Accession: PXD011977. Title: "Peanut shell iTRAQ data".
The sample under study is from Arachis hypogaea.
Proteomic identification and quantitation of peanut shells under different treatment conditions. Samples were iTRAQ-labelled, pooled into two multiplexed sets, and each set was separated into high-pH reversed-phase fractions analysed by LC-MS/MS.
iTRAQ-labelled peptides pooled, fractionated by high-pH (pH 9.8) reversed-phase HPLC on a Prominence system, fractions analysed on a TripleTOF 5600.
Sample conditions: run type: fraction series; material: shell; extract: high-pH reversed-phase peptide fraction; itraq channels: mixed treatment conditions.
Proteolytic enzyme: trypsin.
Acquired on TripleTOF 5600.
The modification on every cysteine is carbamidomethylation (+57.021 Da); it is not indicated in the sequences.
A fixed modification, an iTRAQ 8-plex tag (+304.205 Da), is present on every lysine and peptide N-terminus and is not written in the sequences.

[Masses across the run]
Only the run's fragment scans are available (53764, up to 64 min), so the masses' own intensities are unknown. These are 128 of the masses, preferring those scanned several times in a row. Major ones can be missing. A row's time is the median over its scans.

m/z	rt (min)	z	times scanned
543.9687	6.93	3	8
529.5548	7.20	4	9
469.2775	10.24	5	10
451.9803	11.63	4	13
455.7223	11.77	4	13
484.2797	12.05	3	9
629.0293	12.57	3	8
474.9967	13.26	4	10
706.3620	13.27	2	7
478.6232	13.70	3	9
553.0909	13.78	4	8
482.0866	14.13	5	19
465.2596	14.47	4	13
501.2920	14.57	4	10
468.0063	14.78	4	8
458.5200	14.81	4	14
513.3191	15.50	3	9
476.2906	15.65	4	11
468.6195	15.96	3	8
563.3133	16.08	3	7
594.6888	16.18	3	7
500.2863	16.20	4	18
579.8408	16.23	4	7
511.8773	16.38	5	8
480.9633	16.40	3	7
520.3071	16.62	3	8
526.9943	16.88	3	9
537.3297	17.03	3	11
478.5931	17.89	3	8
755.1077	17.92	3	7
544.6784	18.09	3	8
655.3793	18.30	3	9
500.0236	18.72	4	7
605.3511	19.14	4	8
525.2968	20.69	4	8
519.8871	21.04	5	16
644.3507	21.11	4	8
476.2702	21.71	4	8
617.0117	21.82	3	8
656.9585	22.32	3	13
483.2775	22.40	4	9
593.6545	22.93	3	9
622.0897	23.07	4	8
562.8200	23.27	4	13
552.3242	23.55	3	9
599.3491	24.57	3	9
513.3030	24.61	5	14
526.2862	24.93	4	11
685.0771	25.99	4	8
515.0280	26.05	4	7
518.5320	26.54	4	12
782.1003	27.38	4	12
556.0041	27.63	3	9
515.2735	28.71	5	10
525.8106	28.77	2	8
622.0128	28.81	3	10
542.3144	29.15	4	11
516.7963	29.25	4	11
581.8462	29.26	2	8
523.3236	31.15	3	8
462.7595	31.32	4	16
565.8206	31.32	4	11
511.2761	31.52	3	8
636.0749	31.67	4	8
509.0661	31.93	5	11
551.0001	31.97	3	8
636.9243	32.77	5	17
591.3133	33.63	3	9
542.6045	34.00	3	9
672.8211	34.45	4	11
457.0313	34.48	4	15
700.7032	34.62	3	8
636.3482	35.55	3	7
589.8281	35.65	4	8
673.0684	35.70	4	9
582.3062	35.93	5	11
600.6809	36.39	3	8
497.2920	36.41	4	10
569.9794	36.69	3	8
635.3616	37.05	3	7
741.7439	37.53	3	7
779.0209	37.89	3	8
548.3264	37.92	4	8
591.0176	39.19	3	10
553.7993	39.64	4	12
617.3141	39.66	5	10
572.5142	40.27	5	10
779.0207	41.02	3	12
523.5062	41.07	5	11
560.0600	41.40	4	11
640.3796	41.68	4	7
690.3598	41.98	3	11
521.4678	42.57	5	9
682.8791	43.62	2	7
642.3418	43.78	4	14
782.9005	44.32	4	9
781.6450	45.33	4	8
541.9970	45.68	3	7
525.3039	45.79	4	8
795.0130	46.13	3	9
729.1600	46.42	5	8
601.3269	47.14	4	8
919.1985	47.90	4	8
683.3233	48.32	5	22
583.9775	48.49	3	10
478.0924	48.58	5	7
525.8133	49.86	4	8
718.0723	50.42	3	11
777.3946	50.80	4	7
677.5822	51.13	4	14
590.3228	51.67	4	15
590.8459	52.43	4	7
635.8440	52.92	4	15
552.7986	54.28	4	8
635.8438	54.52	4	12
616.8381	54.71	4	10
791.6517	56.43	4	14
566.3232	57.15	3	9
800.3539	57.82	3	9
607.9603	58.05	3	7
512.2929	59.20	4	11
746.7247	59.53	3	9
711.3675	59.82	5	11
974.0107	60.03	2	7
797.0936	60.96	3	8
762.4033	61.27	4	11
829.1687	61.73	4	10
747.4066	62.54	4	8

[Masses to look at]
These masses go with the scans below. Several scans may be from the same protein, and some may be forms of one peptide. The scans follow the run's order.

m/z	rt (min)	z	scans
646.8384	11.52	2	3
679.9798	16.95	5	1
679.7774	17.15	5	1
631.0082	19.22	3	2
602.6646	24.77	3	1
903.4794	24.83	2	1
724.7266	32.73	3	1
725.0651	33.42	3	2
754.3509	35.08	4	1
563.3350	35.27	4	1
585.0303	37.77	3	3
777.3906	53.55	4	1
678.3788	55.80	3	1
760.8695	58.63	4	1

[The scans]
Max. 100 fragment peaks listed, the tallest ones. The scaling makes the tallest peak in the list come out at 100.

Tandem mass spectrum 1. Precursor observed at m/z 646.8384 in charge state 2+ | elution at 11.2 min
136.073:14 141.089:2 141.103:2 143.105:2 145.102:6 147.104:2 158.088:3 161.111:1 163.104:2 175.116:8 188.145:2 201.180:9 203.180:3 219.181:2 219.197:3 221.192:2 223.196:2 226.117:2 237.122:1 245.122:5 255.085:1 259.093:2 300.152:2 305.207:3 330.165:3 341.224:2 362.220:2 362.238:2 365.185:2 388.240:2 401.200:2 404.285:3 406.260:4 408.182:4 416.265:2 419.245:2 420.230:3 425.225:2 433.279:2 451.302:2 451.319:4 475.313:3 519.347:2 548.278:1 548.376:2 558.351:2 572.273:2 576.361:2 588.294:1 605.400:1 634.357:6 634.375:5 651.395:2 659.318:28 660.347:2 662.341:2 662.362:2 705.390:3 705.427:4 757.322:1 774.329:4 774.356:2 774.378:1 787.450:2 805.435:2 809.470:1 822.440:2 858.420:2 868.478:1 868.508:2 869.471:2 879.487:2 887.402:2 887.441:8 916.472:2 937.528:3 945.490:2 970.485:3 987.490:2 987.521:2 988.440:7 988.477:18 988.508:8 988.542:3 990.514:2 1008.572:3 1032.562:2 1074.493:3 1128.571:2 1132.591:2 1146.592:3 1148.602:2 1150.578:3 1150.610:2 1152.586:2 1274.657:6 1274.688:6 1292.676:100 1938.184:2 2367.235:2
Best hit: TLDAYYSR (99%)
Fragment annotation:
| m/z | ion |
|---|---|
| 175.116 | y1 |
| 659.318 | y5 |
| 330.165 | y5^2 |
| 774.329 | y6 |
| 887.441 | y7 |
| 406.260 | b1 |
| 519.347 | b2 |
| 634.375 | b3 |
| 868.478 | b5 |
| 245.122 | y2-NH3 |
| 408.182 | y3-NH3 |
| 757.322 | y6-NH3 |
| 136.073 | immonium Y |

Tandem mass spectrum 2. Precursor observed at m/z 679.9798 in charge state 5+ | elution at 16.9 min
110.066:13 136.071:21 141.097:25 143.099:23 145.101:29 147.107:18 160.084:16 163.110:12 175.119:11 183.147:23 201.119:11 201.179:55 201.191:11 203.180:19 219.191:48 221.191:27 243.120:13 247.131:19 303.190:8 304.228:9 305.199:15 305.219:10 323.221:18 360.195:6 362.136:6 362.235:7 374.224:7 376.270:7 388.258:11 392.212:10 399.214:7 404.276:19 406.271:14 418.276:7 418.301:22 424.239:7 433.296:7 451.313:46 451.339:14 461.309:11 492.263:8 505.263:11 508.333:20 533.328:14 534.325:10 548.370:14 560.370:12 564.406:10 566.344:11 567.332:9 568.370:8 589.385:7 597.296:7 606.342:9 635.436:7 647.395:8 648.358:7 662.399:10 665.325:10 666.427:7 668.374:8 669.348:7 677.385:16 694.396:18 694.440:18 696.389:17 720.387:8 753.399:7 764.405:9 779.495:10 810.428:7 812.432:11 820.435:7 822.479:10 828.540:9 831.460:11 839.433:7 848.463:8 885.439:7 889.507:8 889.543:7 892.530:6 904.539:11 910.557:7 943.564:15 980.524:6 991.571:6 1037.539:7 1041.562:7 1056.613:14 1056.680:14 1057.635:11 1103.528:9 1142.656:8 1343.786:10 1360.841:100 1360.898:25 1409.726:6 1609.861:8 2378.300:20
Best hit: VYEGPDHPHAAQKPIELPIQDK isolated at M+1 (85%); alternatively VYEGPDHPHAAQ[Deamidated]KPIELPIQDK (5%)
A deamidated peptide is hard to tell from a heavier isotope of the unmodified one.
Fragment annotation under the best match:
| m/z | ion |
|---|---|
| 451.313 | y1 |
| 566.344 | y2 |
| 694.396 | y3 |
| 904.539 | y5 |
| 404.276 | b1 |
| 567.332 | b2 |
| 696.389 | b3 |
| 753.399 | b4 |
| 2378.300 | b16 |
| 677.385 | y3-NH3 |

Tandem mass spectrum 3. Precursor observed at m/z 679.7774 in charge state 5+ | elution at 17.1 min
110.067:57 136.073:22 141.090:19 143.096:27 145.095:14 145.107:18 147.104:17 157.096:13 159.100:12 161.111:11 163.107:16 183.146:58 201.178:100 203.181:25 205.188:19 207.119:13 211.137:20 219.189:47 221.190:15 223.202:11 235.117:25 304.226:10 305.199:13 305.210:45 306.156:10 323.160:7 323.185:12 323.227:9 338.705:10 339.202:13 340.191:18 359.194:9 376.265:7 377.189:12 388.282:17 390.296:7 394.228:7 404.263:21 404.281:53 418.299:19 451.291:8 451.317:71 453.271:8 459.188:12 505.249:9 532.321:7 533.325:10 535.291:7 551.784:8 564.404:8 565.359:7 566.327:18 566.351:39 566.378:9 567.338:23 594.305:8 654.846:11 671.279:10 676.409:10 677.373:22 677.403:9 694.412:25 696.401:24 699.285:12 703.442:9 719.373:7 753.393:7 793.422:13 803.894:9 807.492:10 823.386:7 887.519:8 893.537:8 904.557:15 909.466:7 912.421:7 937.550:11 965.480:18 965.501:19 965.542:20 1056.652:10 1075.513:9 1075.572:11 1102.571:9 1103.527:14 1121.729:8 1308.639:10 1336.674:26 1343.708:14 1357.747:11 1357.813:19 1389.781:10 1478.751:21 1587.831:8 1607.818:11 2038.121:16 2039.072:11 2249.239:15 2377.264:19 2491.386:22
Best hit: VYEGPDHPHAAQKPIELPIQDK (99%)
Fragment annotation:
| m/z | ion |
|---|---|
| 451.317 | y1 |
| 566.351 | y2 |
| 694.412 | y3 |
| 807.492 | y4 |
| 904.557 | y5 |
| 404.281 | b1 |
| 567.338 | b2 |
| 696.401 | b3 |
| 965.480 | b6 |
| 1102.571 | b7 |
| 551.784 | b7^2 |
| 1336.674 | b9 |
| 1478.751 | b11 |
| 803.894 | b12^2 |
| 2039.072 | b13 |
| 2249.239 | b15 |
| 793.422 | b16^3 |
| 2491.386 | b17 |
| 676.409 | y3-H2O |
| 677.373 | y3-NH3 |
| 338.705 | y3-H2O^2 |
| 887.519 | y5-NH3 |
| 306.156 | internal-PHA |
| 339.202 | internal-PIQ |
| 340.191 | internal-PIE |
| 453.271 | internal-PIEL |
| 703.442 | internal-AAQK |
| 136.073 | immonium Y |

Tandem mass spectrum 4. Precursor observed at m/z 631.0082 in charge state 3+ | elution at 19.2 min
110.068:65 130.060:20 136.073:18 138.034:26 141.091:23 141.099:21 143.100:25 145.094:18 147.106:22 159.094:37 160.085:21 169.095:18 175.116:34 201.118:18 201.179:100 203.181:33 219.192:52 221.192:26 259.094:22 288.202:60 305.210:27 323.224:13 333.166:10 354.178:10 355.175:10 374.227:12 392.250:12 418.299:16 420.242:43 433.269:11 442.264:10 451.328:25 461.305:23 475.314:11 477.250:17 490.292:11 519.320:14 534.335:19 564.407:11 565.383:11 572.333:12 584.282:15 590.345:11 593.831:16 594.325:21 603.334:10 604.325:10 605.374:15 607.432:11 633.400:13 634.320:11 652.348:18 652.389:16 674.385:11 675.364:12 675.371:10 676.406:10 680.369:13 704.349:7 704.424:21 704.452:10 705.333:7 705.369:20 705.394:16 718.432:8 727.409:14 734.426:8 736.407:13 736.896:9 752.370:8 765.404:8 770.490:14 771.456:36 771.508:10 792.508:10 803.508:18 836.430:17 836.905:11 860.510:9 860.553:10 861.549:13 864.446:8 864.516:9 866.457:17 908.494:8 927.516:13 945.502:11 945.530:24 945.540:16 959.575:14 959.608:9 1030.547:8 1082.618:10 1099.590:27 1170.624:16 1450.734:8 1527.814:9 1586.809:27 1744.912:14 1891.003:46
Best hit: DGIDWTEYKR (90%)
Fragment annotation:
| m/z | ion |
|---|---|
| 175.116 | y1 |
| 770.490 | y3 |
| 593.831 | y6^2 |
| 736.407 | y9^2 |
| 420.242 | b1 |
| 590.345 | b3 |
| 705.369 | b4 |
| 572.333 | b3-H2O |
| 392.250 | a1 |
| 159.094 | immonium W |

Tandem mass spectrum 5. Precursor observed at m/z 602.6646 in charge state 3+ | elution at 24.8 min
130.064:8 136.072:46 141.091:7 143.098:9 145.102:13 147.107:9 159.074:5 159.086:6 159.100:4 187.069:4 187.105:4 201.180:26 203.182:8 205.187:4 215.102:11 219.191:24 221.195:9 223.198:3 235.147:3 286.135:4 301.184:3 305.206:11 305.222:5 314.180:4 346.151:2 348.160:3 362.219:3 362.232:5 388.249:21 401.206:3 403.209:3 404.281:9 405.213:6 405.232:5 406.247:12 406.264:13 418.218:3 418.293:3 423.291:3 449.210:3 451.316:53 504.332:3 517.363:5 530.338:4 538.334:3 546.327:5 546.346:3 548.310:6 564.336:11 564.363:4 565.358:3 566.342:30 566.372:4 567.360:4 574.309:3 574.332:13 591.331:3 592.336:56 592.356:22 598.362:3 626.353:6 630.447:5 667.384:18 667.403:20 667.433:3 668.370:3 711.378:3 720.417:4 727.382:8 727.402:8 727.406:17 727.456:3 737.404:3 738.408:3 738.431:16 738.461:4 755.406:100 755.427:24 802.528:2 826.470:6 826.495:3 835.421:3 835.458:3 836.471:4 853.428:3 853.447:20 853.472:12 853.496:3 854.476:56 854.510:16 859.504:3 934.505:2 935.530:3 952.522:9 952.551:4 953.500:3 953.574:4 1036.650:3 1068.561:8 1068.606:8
Best hit: TWYVVDATDK (99%)
Fragment annotation:
| m/z | ion |
|---|---|
| 451.316 | y1 |
| 566.342 | y2 |
| 667.384 | y3 |
| 738.431 | y4 |
| 853.447 | y5 |
| 952.522 | y6 |
| 406.264 | b1 |
| 592.336 | b2 |
| 755.406 | b3 |
| 854.476 | b4 |
| 1068.561 | b6 |
| 720.417 | y4-H2O |
| 835.458 | y5-H2O |
| 418.218 | y5-H2O^2 |
| 934.505 | y6-H2O |
| 574.332 | b2-H2O |
| 737.404 | b3-H2O |
| 836.471 | b4-H2O |
| 935.530 | b5-H2O |
| 564.336 | a2 |
| 727.406 | a3 |
| 826.470 | a4 |
| 159.074 | internal-DA-CO |
| 187.069 | internal-DA |
| 187.105 | internal-VD-CO |
| 215.102 | internal-VD |

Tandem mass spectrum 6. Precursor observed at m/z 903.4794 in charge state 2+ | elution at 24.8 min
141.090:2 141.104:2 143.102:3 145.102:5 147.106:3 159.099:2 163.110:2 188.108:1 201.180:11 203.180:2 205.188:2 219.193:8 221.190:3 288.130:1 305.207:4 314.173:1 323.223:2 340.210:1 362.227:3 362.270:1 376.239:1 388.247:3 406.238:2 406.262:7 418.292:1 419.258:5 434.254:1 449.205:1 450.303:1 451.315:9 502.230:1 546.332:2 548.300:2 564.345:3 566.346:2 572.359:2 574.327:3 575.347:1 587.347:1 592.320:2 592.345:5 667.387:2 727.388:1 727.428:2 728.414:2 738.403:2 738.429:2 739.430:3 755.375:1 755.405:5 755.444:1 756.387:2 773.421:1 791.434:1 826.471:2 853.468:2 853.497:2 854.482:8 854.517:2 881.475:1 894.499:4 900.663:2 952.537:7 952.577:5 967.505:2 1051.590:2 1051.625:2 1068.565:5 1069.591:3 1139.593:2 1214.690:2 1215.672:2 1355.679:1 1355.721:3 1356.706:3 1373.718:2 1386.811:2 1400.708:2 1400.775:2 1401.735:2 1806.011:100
Same neutral mass as scan 5, in a different charge state and at about the same time. Recurring here: scan 5's b3, b4, b6, y1, y2, y3, y4 and y6.
Best hit: TWYVVDATDK (99%)
Fragment annotation:
| m/z | ion |
|---|---|
| 451.315 | y1 |
| 566.346 | y2 |
| 667.387 | y3 |
| 738.429 | y4 |
| 853.468 | y5 |
| 952.537 | y6 |
| 1051.590 | y7 |
| 406.262 | b1 |
| 592.345 | b2 |
| 755.405 | b3 |
| 854.482 | b4 |
| 1068.565 | b6 |
| 1139.593 | b7 |
| 1355.679 | b9 |
| 574.327 | b2-H2O |
| 564.345 | a2 |
| 894.499 | parent-H2O^2 |
| 314.173 | internal-VVD |

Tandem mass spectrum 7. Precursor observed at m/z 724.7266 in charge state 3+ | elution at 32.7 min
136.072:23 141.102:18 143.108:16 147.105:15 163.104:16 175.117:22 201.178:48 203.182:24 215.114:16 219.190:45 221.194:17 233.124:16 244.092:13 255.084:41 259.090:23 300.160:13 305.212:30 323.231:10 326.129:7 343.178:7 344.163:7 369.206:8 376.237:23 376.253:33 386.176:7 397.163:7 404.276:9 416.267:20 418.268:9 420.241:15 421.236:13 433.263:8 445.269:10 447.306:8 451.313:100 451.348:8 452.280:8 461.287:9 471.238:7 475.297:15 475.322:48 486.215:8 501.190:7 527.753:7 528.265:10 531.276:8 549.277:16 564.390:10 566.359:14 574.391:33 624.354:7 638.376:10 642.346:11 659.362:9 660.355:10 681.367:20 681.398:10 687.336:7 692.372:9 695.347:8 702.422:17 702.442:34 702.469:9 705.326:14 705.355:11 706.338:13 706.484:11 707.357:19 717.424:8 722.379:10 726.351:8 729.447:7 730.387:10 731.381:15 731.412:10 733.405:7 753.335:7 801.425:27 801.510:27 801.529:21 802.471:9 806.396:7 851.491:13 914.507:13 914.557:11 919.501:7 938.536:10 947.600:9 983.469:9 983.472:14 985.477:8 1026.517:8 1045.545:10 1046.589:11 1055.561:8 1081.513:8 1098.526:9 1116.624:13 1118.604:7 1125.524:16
Best hit: AVVQVFEGTSGIDNK (90%)
Fragment annotation:
| m/z | ion |
|---|---|
| 451.313 | y1 |
| 376.253 | b1 |
| 475.322 | b2 |
| 574.391 | b3 |
| 702.442 | b4 |
| 801.510 | b5 |
| 919.501 | y6-H2O |
| 1116.624 | b8-H2O |
| 305.212 | tag ion |
Likely co-fragmented peptide: DESSPYAAMLAAQDVAAR (3+, m/z 724.02): y7 730.387, y8 801.425, y9 914.507, b6 983.469, y10 1045.545

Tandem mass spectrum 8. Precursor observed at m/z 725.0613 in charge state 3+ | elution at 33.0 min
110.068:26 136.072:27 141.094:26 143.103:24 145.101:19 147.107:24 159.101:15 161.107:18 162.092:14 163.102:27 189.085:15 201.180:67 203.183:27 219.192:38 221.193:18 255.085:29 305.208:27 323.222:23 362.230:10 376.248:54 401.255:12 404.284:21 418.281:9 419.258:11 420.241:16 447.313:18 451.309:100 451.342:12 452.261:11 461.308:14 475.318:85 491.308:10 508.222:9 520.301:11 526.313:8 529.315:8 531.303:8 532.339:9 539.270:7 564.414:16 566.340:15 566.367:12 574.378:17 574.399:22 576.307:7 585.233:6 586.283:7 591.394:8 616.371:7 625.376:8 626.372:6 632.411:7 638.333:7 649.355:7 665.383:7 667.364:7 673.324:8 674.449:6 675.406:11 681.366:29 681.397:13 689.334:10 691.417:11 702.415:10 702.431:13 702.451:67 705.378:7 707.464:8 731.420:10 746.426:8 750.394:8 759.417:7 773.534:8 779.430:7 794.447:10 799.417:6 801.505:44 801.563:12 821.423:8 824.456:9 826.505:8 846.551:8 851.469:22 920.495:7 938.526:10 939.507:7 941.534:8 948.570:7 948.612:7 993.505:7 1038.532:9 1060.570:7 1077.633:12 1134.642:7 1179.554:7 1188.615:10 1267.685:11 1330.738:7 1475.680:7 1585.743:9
Relative to scan 7, the neutral mass is about 1.00 Da heavier. The peaks in common include scan 7's b1, b2, b3, b4, b5 and y1.
Best hit: AVVQVFEGTSGIDN[Deamidated]K (99%)
Fragment annotation:
| m/z | ion |
|---|---|
| 451.309 | y1 |
| 566.340 | y2 |
| 681.366 | y3 |
| 794.447 | y4 |
| 851.469 | y5 |
| 938.526 | y6 |
| 376.248 | b1 |
| 475.318 | b2 |
| 574.378 | b3 |
| 702.451 | b4 |
| 801.505 | b5 |
| 948.570 | b6 |
| 1077.633 | b7 |
| 1134.642 | b8 |
| 920.495 | y6-H2O |
| 1060.570 | b7-NH3 |
| 447.313 | a2 |
| 674.449 | a4 |
| 305.208 | tag ion |

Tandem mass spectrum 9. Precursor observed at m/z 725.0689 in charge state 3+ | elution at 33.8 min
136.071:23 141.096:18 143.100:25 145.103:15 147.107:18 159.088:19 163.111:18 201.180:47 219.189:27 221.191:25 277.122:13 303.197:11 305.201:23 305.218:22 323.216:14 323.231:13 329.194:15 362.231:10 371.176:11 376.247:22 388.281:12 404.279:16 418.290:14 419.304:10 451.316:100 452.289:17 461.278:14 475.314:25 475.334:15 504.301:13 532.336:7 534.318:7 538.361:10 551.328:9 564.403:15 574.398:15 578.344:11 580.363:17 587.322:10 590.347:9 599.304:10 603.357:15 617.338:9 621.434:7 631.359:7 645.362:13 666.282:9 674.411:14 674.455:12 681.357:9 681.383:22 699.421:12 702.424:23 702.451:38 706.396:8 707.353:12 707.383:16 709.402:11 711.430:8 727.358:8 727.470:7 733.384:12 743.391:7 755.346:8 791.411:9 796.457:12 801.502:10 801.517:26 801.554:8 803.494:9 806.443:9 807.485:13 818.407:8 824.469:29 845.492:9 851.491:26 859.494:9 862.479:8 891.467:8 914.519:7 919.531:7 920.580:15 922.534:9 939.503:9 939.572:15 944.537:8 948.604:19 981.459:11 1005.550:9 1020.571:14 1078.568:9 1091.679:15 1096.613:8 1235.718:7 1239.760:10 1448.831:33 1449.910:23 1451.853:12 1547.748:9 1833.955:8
The same precursor as scan 8. The peaks in common include that scan's b1, b2, b4, b5, y1 and y3.
Best hit: AVVQVFEGTSGIDN[Deamidated]K (98%)
Fragment annotation:
| m/z | ion |
|---|---|
| 451.316 | y1 |
| 681.383 | y3 |
| 851.491 | y5 |
| 376.247 | b1 |
| 475.314 | b2 |
| 574.398 | b3 |
| 702.451 | b4 |
| 801.517 | b5 |
| 948.604 | b6 |
| 1235.718 | b9 |
| 1078.568 | y8-H2O |
| 791.411 | y12-H2O^2 |
| 674.455 | a4 |

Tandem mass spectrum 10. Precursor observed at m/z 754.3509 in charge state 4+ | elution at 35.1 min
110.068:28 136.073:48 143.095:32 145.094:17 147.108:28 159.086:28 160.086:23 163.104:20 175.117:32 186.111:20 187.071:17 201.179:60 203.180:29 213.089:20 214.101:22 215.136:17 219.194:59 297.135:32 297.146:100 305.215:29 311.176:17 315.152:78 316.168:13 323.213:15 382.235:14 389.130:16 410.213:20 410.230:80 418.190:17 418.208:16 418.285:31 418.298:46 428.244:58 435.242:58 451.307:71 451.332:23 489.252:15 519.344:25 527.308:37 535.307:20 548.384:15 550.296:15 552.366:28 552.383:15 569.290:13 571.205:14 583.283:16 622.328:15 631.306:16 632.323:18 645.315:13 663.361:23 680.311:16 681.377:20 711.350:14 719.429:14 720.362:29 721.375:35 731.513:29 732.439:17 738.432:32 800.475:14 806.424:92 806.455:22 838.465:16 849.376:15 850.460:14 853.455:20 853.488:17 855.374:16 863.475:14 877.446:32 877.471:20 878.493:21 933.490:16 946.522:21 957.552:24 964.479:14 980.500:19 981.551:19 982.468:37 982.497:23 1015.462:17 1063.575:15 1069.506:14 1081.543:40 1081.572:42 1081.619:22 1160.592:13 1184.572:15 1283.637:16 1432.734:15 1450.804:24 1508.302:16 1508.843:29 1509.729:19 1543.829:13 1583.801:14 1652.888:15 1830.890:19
Best hit: ITGDDAPGETWHM[Oxidation]VFSTEGEVPYR (90%)
Fragment annotation:
| m/z | ion |
|---|---|
| 175.117 | y1 |
| 435.242 | y3 |
| 663.361 | y5 |
| 720.362 | y6 |
| 1184.572 | y10 |
| 1283.637 | y11 |
| 1069.506 | y18^2 |
| 418.298 | b1 |
| 519.344 | b2 |
| 806.424 | b5 |
| 877.446 | b6 |
| 1160.592 | b9 |
| 1830.890 | b14 |
| 418.208 | y3-NH3 |
| 548.384 | a3 |
| 110.068 | immonium H |
| 305.215 | tag ion |

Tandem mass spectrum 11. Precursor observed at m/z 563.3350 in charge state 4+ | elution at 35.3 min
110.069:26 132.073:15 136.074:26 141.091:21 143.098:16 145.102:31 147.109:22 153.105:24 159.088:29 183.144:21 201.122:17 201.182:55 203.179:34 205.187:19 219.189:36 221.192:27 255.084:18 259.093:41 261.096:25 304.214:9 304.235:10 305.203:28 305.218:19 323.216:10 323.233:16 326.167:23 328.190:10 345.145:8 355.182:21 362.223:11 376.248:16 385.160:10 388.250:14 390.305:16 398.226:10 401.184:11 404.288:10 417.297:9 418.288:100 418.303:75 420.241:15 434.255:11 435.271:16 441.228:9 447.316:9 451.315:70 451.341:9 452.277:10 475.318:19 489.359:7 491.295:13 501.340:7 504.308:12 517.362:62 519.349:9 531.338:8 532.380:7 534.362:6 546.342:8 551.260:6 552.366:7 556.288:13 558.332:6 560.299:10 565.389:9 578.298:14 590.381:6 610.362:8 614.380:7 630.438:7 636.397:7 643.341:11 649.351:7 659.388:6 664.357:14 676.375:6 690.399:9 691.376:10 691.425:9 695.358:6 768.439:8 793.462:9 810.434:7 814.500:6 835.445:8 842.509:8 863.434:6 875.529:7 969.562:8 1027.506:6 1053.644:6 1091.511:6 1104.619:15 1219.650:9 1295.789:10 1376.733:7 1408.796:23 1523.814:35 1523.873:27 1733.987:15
Best hit: LVPIDLGNRPAWYK (40%)
Fragment annotation:
| m/z | ion |
|---|---|
| 451.315 | y1 |
| 614.380 | y2 |
| 1408.796 | y9 |
| 1523.814 | y10 |
| 1733.987 | y12 |
| 418.303 | b1 |
| 517.362 | b2 |
| 810.434 | y11-NH3^2 |
| 390.305 | a1 |
| 136.074 | immonium Y |

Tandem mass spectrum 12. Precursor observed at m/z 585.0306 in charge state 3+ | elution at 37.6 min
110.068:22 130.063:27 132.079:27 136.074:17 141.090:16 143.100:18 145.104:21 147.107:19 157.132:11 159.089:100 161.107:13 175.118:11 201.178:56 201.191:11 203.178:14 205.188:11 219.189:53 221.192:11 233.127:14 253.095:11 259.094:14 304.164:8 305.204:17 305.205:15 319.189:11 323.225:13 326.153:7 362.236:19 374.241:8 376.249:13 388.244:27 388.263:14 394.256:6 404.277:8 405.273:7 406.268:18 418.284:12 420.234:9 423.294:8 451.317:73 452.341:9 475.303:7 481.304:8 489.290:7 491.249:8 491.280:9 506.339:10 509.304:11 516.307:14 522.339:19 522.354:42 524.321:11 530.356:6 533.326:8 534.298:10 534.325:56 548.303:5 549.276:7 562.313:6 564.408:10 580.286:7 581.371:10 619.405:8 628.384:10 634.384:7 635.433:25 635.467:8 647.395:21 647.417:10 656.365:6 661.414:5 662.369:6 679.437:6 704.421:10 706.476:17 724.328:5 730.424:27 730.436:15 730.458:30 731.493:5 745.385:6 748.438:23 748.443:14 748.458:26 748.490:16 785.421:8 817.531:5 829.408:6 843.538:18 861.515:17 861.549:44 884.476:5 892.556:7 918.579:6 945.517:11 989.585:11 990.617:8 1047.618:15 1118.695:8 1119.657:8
Best hit: TQITLWAIAK (99%)
Fragment annotation:
| m/z | ion |
|---|---|
| 451.317 | y1 |
| 522.354 | y2 |
| 635.433 | y3 |
| 706.476 | y4 |
| 892.556 | y5 |
| 406.268 | b1 |
| 534.325 | b2 |
| 647.395 | b3 |
| 748.443 | b4 |
| 861.549 | b5 |
| 1047.618 | b6 |
| 516.307 | b2-H2O |
| 730.436 | b4-H2O |
| 843.538 | b5-H2O |
| 619.405 | a3 |

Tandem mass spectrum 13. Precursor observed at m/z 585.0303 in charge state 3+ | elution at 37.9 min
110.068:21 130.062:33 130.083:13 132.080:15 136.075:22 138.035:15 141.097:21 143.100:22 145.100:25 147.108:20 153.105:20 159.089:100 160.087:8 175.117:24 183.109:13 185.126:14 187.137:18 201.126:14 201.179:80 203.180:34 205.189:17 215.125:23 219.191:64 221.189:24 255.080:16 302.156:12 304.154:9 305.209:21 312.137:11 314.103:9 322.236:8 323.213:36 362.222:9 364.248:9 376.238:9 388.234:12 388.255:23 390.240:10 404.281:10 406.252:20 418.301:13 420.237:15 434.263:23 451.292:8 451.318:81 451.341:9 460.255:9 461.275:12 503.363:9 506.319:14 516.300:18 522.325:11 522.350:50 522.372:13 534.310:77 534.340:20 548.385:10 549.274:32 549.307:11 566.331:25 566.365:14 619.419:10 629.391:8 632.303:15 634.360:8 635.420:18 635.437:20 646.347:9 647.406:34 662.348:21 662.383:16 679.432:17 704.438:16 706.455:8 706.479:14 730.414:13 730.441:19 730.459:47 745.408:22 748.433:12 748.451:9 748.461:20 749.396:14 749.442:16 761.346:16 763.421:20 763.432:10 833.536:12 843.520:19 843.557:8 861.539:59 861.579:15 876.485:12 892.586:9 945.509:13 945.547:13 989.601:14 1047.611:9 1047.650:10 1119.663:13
Same precursor as scan 12 and at about the same time. The peaks in common include scan 12's b3, b4, b5, b6, y1, y2, y3 and y4.
Best hit: TQITLWAIAK (99%)
Fragment annotation:
| m/z | ion |
|---|---|
| 451.318 | y1 |
| 522.350 | y2 |
| 635.437 | y3 |
| 706.479 | y4 |
| 534.310 | b2 |
| 647.406 | b3 |
| 748.451 | b4 |
| 861.539 | b5 |
| 1047.611 | b6 |
| 516.300 | b2-H2O |
| 629.391 | b3-H2O |
| 730.441 | b4-H2O |
| 843.520 | b5-H2O |
| 506.319 | a2 |
| 619.419 | a3 |
| 833.536 | a5 |
| 159.089 | immonium W |

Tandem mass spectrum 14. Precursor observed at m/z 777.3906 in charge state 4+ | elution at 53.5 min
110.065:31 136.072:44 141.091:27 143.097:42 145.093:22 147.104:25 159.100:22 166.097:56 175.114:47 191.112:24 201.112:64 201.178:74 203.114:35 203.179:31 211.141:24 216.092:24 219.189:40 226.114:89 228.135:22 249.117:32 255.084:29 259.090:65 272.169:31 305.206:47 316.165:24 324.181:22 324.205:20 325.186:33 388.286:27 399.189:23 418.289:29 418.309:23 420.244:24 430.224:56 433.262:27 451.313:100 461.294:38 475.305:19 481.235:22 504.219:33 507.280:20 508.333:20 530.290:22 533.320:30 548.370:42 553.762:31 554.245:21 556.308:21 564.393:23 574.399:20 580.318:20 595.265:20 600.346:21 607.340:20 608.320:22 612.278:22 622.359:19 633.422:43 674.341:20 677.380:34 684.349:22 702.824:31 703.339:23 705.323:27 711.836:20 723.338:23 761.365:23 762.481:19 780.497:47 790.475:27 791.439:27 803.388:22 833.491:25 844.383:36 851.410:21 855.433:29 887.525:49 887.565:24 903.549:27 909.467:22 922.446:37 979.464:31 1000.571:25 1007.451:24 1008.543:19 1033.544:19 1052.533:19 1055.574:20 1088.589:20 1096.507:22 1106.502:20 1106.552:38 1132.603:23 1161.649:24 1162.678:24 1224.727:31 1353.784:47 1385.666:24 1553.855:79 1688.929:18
Best hit: unassigned

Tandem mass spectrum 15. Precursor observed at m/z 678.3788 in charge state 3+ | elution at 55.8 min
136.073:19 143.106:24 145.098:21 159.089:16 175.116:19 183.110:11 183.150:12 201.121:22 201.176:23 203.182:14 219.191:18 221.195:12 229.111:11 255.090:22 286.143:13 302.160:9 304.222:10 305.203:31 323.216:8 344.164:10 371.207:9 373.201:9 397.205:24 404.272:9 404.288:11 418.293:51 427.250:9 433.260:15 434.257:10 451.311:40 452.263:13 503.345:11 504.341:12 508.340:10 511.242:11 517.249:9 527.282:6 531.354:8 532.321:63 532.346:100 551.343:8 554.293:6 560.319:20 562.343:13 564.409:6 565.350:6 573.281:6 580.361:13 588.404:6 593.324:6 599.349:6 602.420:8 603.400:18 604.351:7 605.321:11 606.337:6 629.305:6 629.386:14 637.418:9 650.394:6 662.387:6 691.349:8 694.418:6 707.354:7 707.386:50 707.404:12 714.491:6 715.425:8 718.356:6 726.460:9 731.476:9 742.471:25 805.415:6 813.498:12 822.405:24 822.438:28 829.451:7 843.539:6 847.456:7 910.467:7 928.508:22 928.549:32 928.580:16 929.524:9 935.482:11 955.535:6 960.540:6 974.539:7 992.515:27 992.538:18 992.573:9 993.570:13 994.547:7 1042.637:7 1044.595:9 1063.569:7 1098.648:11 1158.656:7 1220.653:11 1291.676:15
Best hit: INPLADIGIDFASINR (99%)
Fragment annotation:
| m/z | ion |
|---|---|
| 175.116 | y1 |
| 560.319 | y5 |
| 707.386 | y6 |
| 822.405 | y7 |
| 935.482 | y8 |
| 992.515 | y9 |
| 1291.676 | y12 |
| 418.293 | b1 |
| 532.346 | b2 |
| 629.386 | b3 |
| 742.471 | b4 |
| 813.498 | b5 |
| 928.549 | b6 |
| 1098.648 | b8 |
| 504.341 | a2 |
| 397.205 | internal-PLAD |

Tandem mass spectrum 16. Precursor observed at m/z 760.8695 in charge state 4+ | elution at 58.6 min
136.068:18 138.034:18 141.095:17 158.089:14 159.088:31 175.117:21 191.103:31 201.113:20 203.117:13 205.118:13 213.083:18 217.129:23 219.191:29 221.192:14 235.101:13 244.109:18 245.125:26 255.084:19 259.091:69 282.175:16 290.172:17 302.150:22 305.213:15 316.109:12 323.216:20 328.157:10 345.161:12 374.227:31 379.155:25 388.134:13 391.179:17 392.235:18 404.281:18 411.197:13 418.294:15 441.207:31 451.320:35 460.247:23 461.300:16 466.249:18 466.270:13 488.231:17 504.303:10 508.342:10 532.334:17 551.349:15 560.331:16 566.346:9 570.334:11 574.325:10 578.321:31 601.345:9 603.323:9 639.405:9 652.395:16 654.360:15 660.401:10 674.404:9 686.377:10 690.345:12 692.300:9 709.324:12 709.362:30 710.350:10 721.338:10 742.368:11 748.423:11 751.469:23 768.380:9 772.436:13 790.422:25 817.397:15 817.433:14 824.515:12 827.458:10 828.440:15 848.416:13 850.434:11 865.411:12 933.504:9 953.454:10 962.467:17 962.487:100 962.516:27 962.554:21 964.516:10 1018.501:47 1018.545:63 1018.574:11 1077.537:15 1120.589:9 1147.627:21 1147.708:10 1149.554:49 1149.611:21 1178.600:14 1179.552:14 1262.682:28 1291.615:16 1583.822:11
Best hit: SWPDLDMLPFGWLTDPGVNEGPHR (90%)
Fragment annotation:
| m/z | ion |
|---|---|
| 175.117 | y1 |
| 205.118 | y3^2 |
| 466.249 | y4 |
| 709.324 | y6 |
| 865.411 | y8 |
| 962.487 | y9 |
| 1291.615 | y12 |
| 392.235 | b1 |
| 578.321 | b2 |
| 1018.501 | b6 |
| 1149.554 | b7 |
| 158.089 | y1-NH3 |
| 692.300 | y6-NH3 |
| 848.416 | y8-NH3 |
| 159.088 | immonium W |

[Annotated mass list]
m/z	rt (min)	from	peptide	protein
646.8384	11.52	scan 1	TLDAYYSR	Vacuolar proton pump subunit B (A0A445BE58)
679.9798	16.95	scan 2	VYEGPDHPHAAQKPIELPIQDK isolated at M+1	Large ribosomal subunit protein uL13c (A0A444XEX7)
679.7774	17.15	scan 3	VYEGPDHPHAAQKPIELPIQDK	Large ribosomal subunit protein uL13c (A0A444XEX7)
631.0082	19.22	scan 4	DGIDWTEYKR	a variant or close relative of Ferredoxin--NADP reductase, chloroplastic (A0A445EUV7)
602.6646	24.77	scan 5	TWYVVDATDK	Large ribosomal subunit protein uL13c (A0A444XEX7)
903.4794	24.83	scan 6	TWYVVDATDK	Large ribosomal subunit protein uL13c (A0A444XEX7)
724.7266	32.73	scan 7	AVVQVFEGTSGIDNK	Vacuolar proton pump subunit B (A0A445BE58)
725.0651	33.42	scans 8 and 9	AVVQVFEGTSGIDN[Deamidated]K	Vacuolar proton pump subunit B (A0A445BE58)
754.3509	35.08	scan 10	ITGDDAPGETWHM[Oxidation]VFSTEGEVPYR	Ferredoxin--NADP reductase, chloroplastic (A0A445EUV7)
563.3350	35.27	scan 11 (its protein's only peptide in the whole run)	LVPIDLGNRPAWYK (only a guess)	glutathione transferase (A0A445EDT6), if the peptide is right (rests on one peptide)
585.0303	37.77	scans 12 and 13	TQITLWAIAK	Alpha-galactosidase (A0A444X0K5)
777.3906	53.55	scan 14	no label	-
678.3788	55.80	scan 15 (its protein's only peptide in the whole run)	INPLADIGIDFASINR	ENTH domain-containing protein (A0A445BDI9) (rests on one peptide)
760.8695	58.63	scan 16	SWPDLDMLPFGWLTDPGVNEGPHR	Alpha-galactosidase (A0A444X0K5)

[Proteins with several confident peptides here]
- Scans 1, 7, 8 and 9: 2 peptides of Vacuolar proton pump subunit B (Ahy_A09g041904, A0A445BE58). These scans cover residues 67-81 and 493-500 of its 557 residues.
- Scans 2, 3, 5 and 6: 2 peptides of Large ribosomal subunit protein uL13c (Ahy_B09g095475, A0A444XEX7). These scans cover residues 146-155 and 256-277 of its 283 residues.
- Scans 4 and 10: 2 peptides of Ferredoxin--NADP reductase, chloroplastic (Ahy_A01g003976, A0A445EUV7) or of its close relatives.
- Scans 12, 13 and 16: 2 peptides of Alpha-galactosidase (Ahy_B10g101837, A0A444X0K5). These scans cover residues 306-329 and 340-349 of its 657 residues.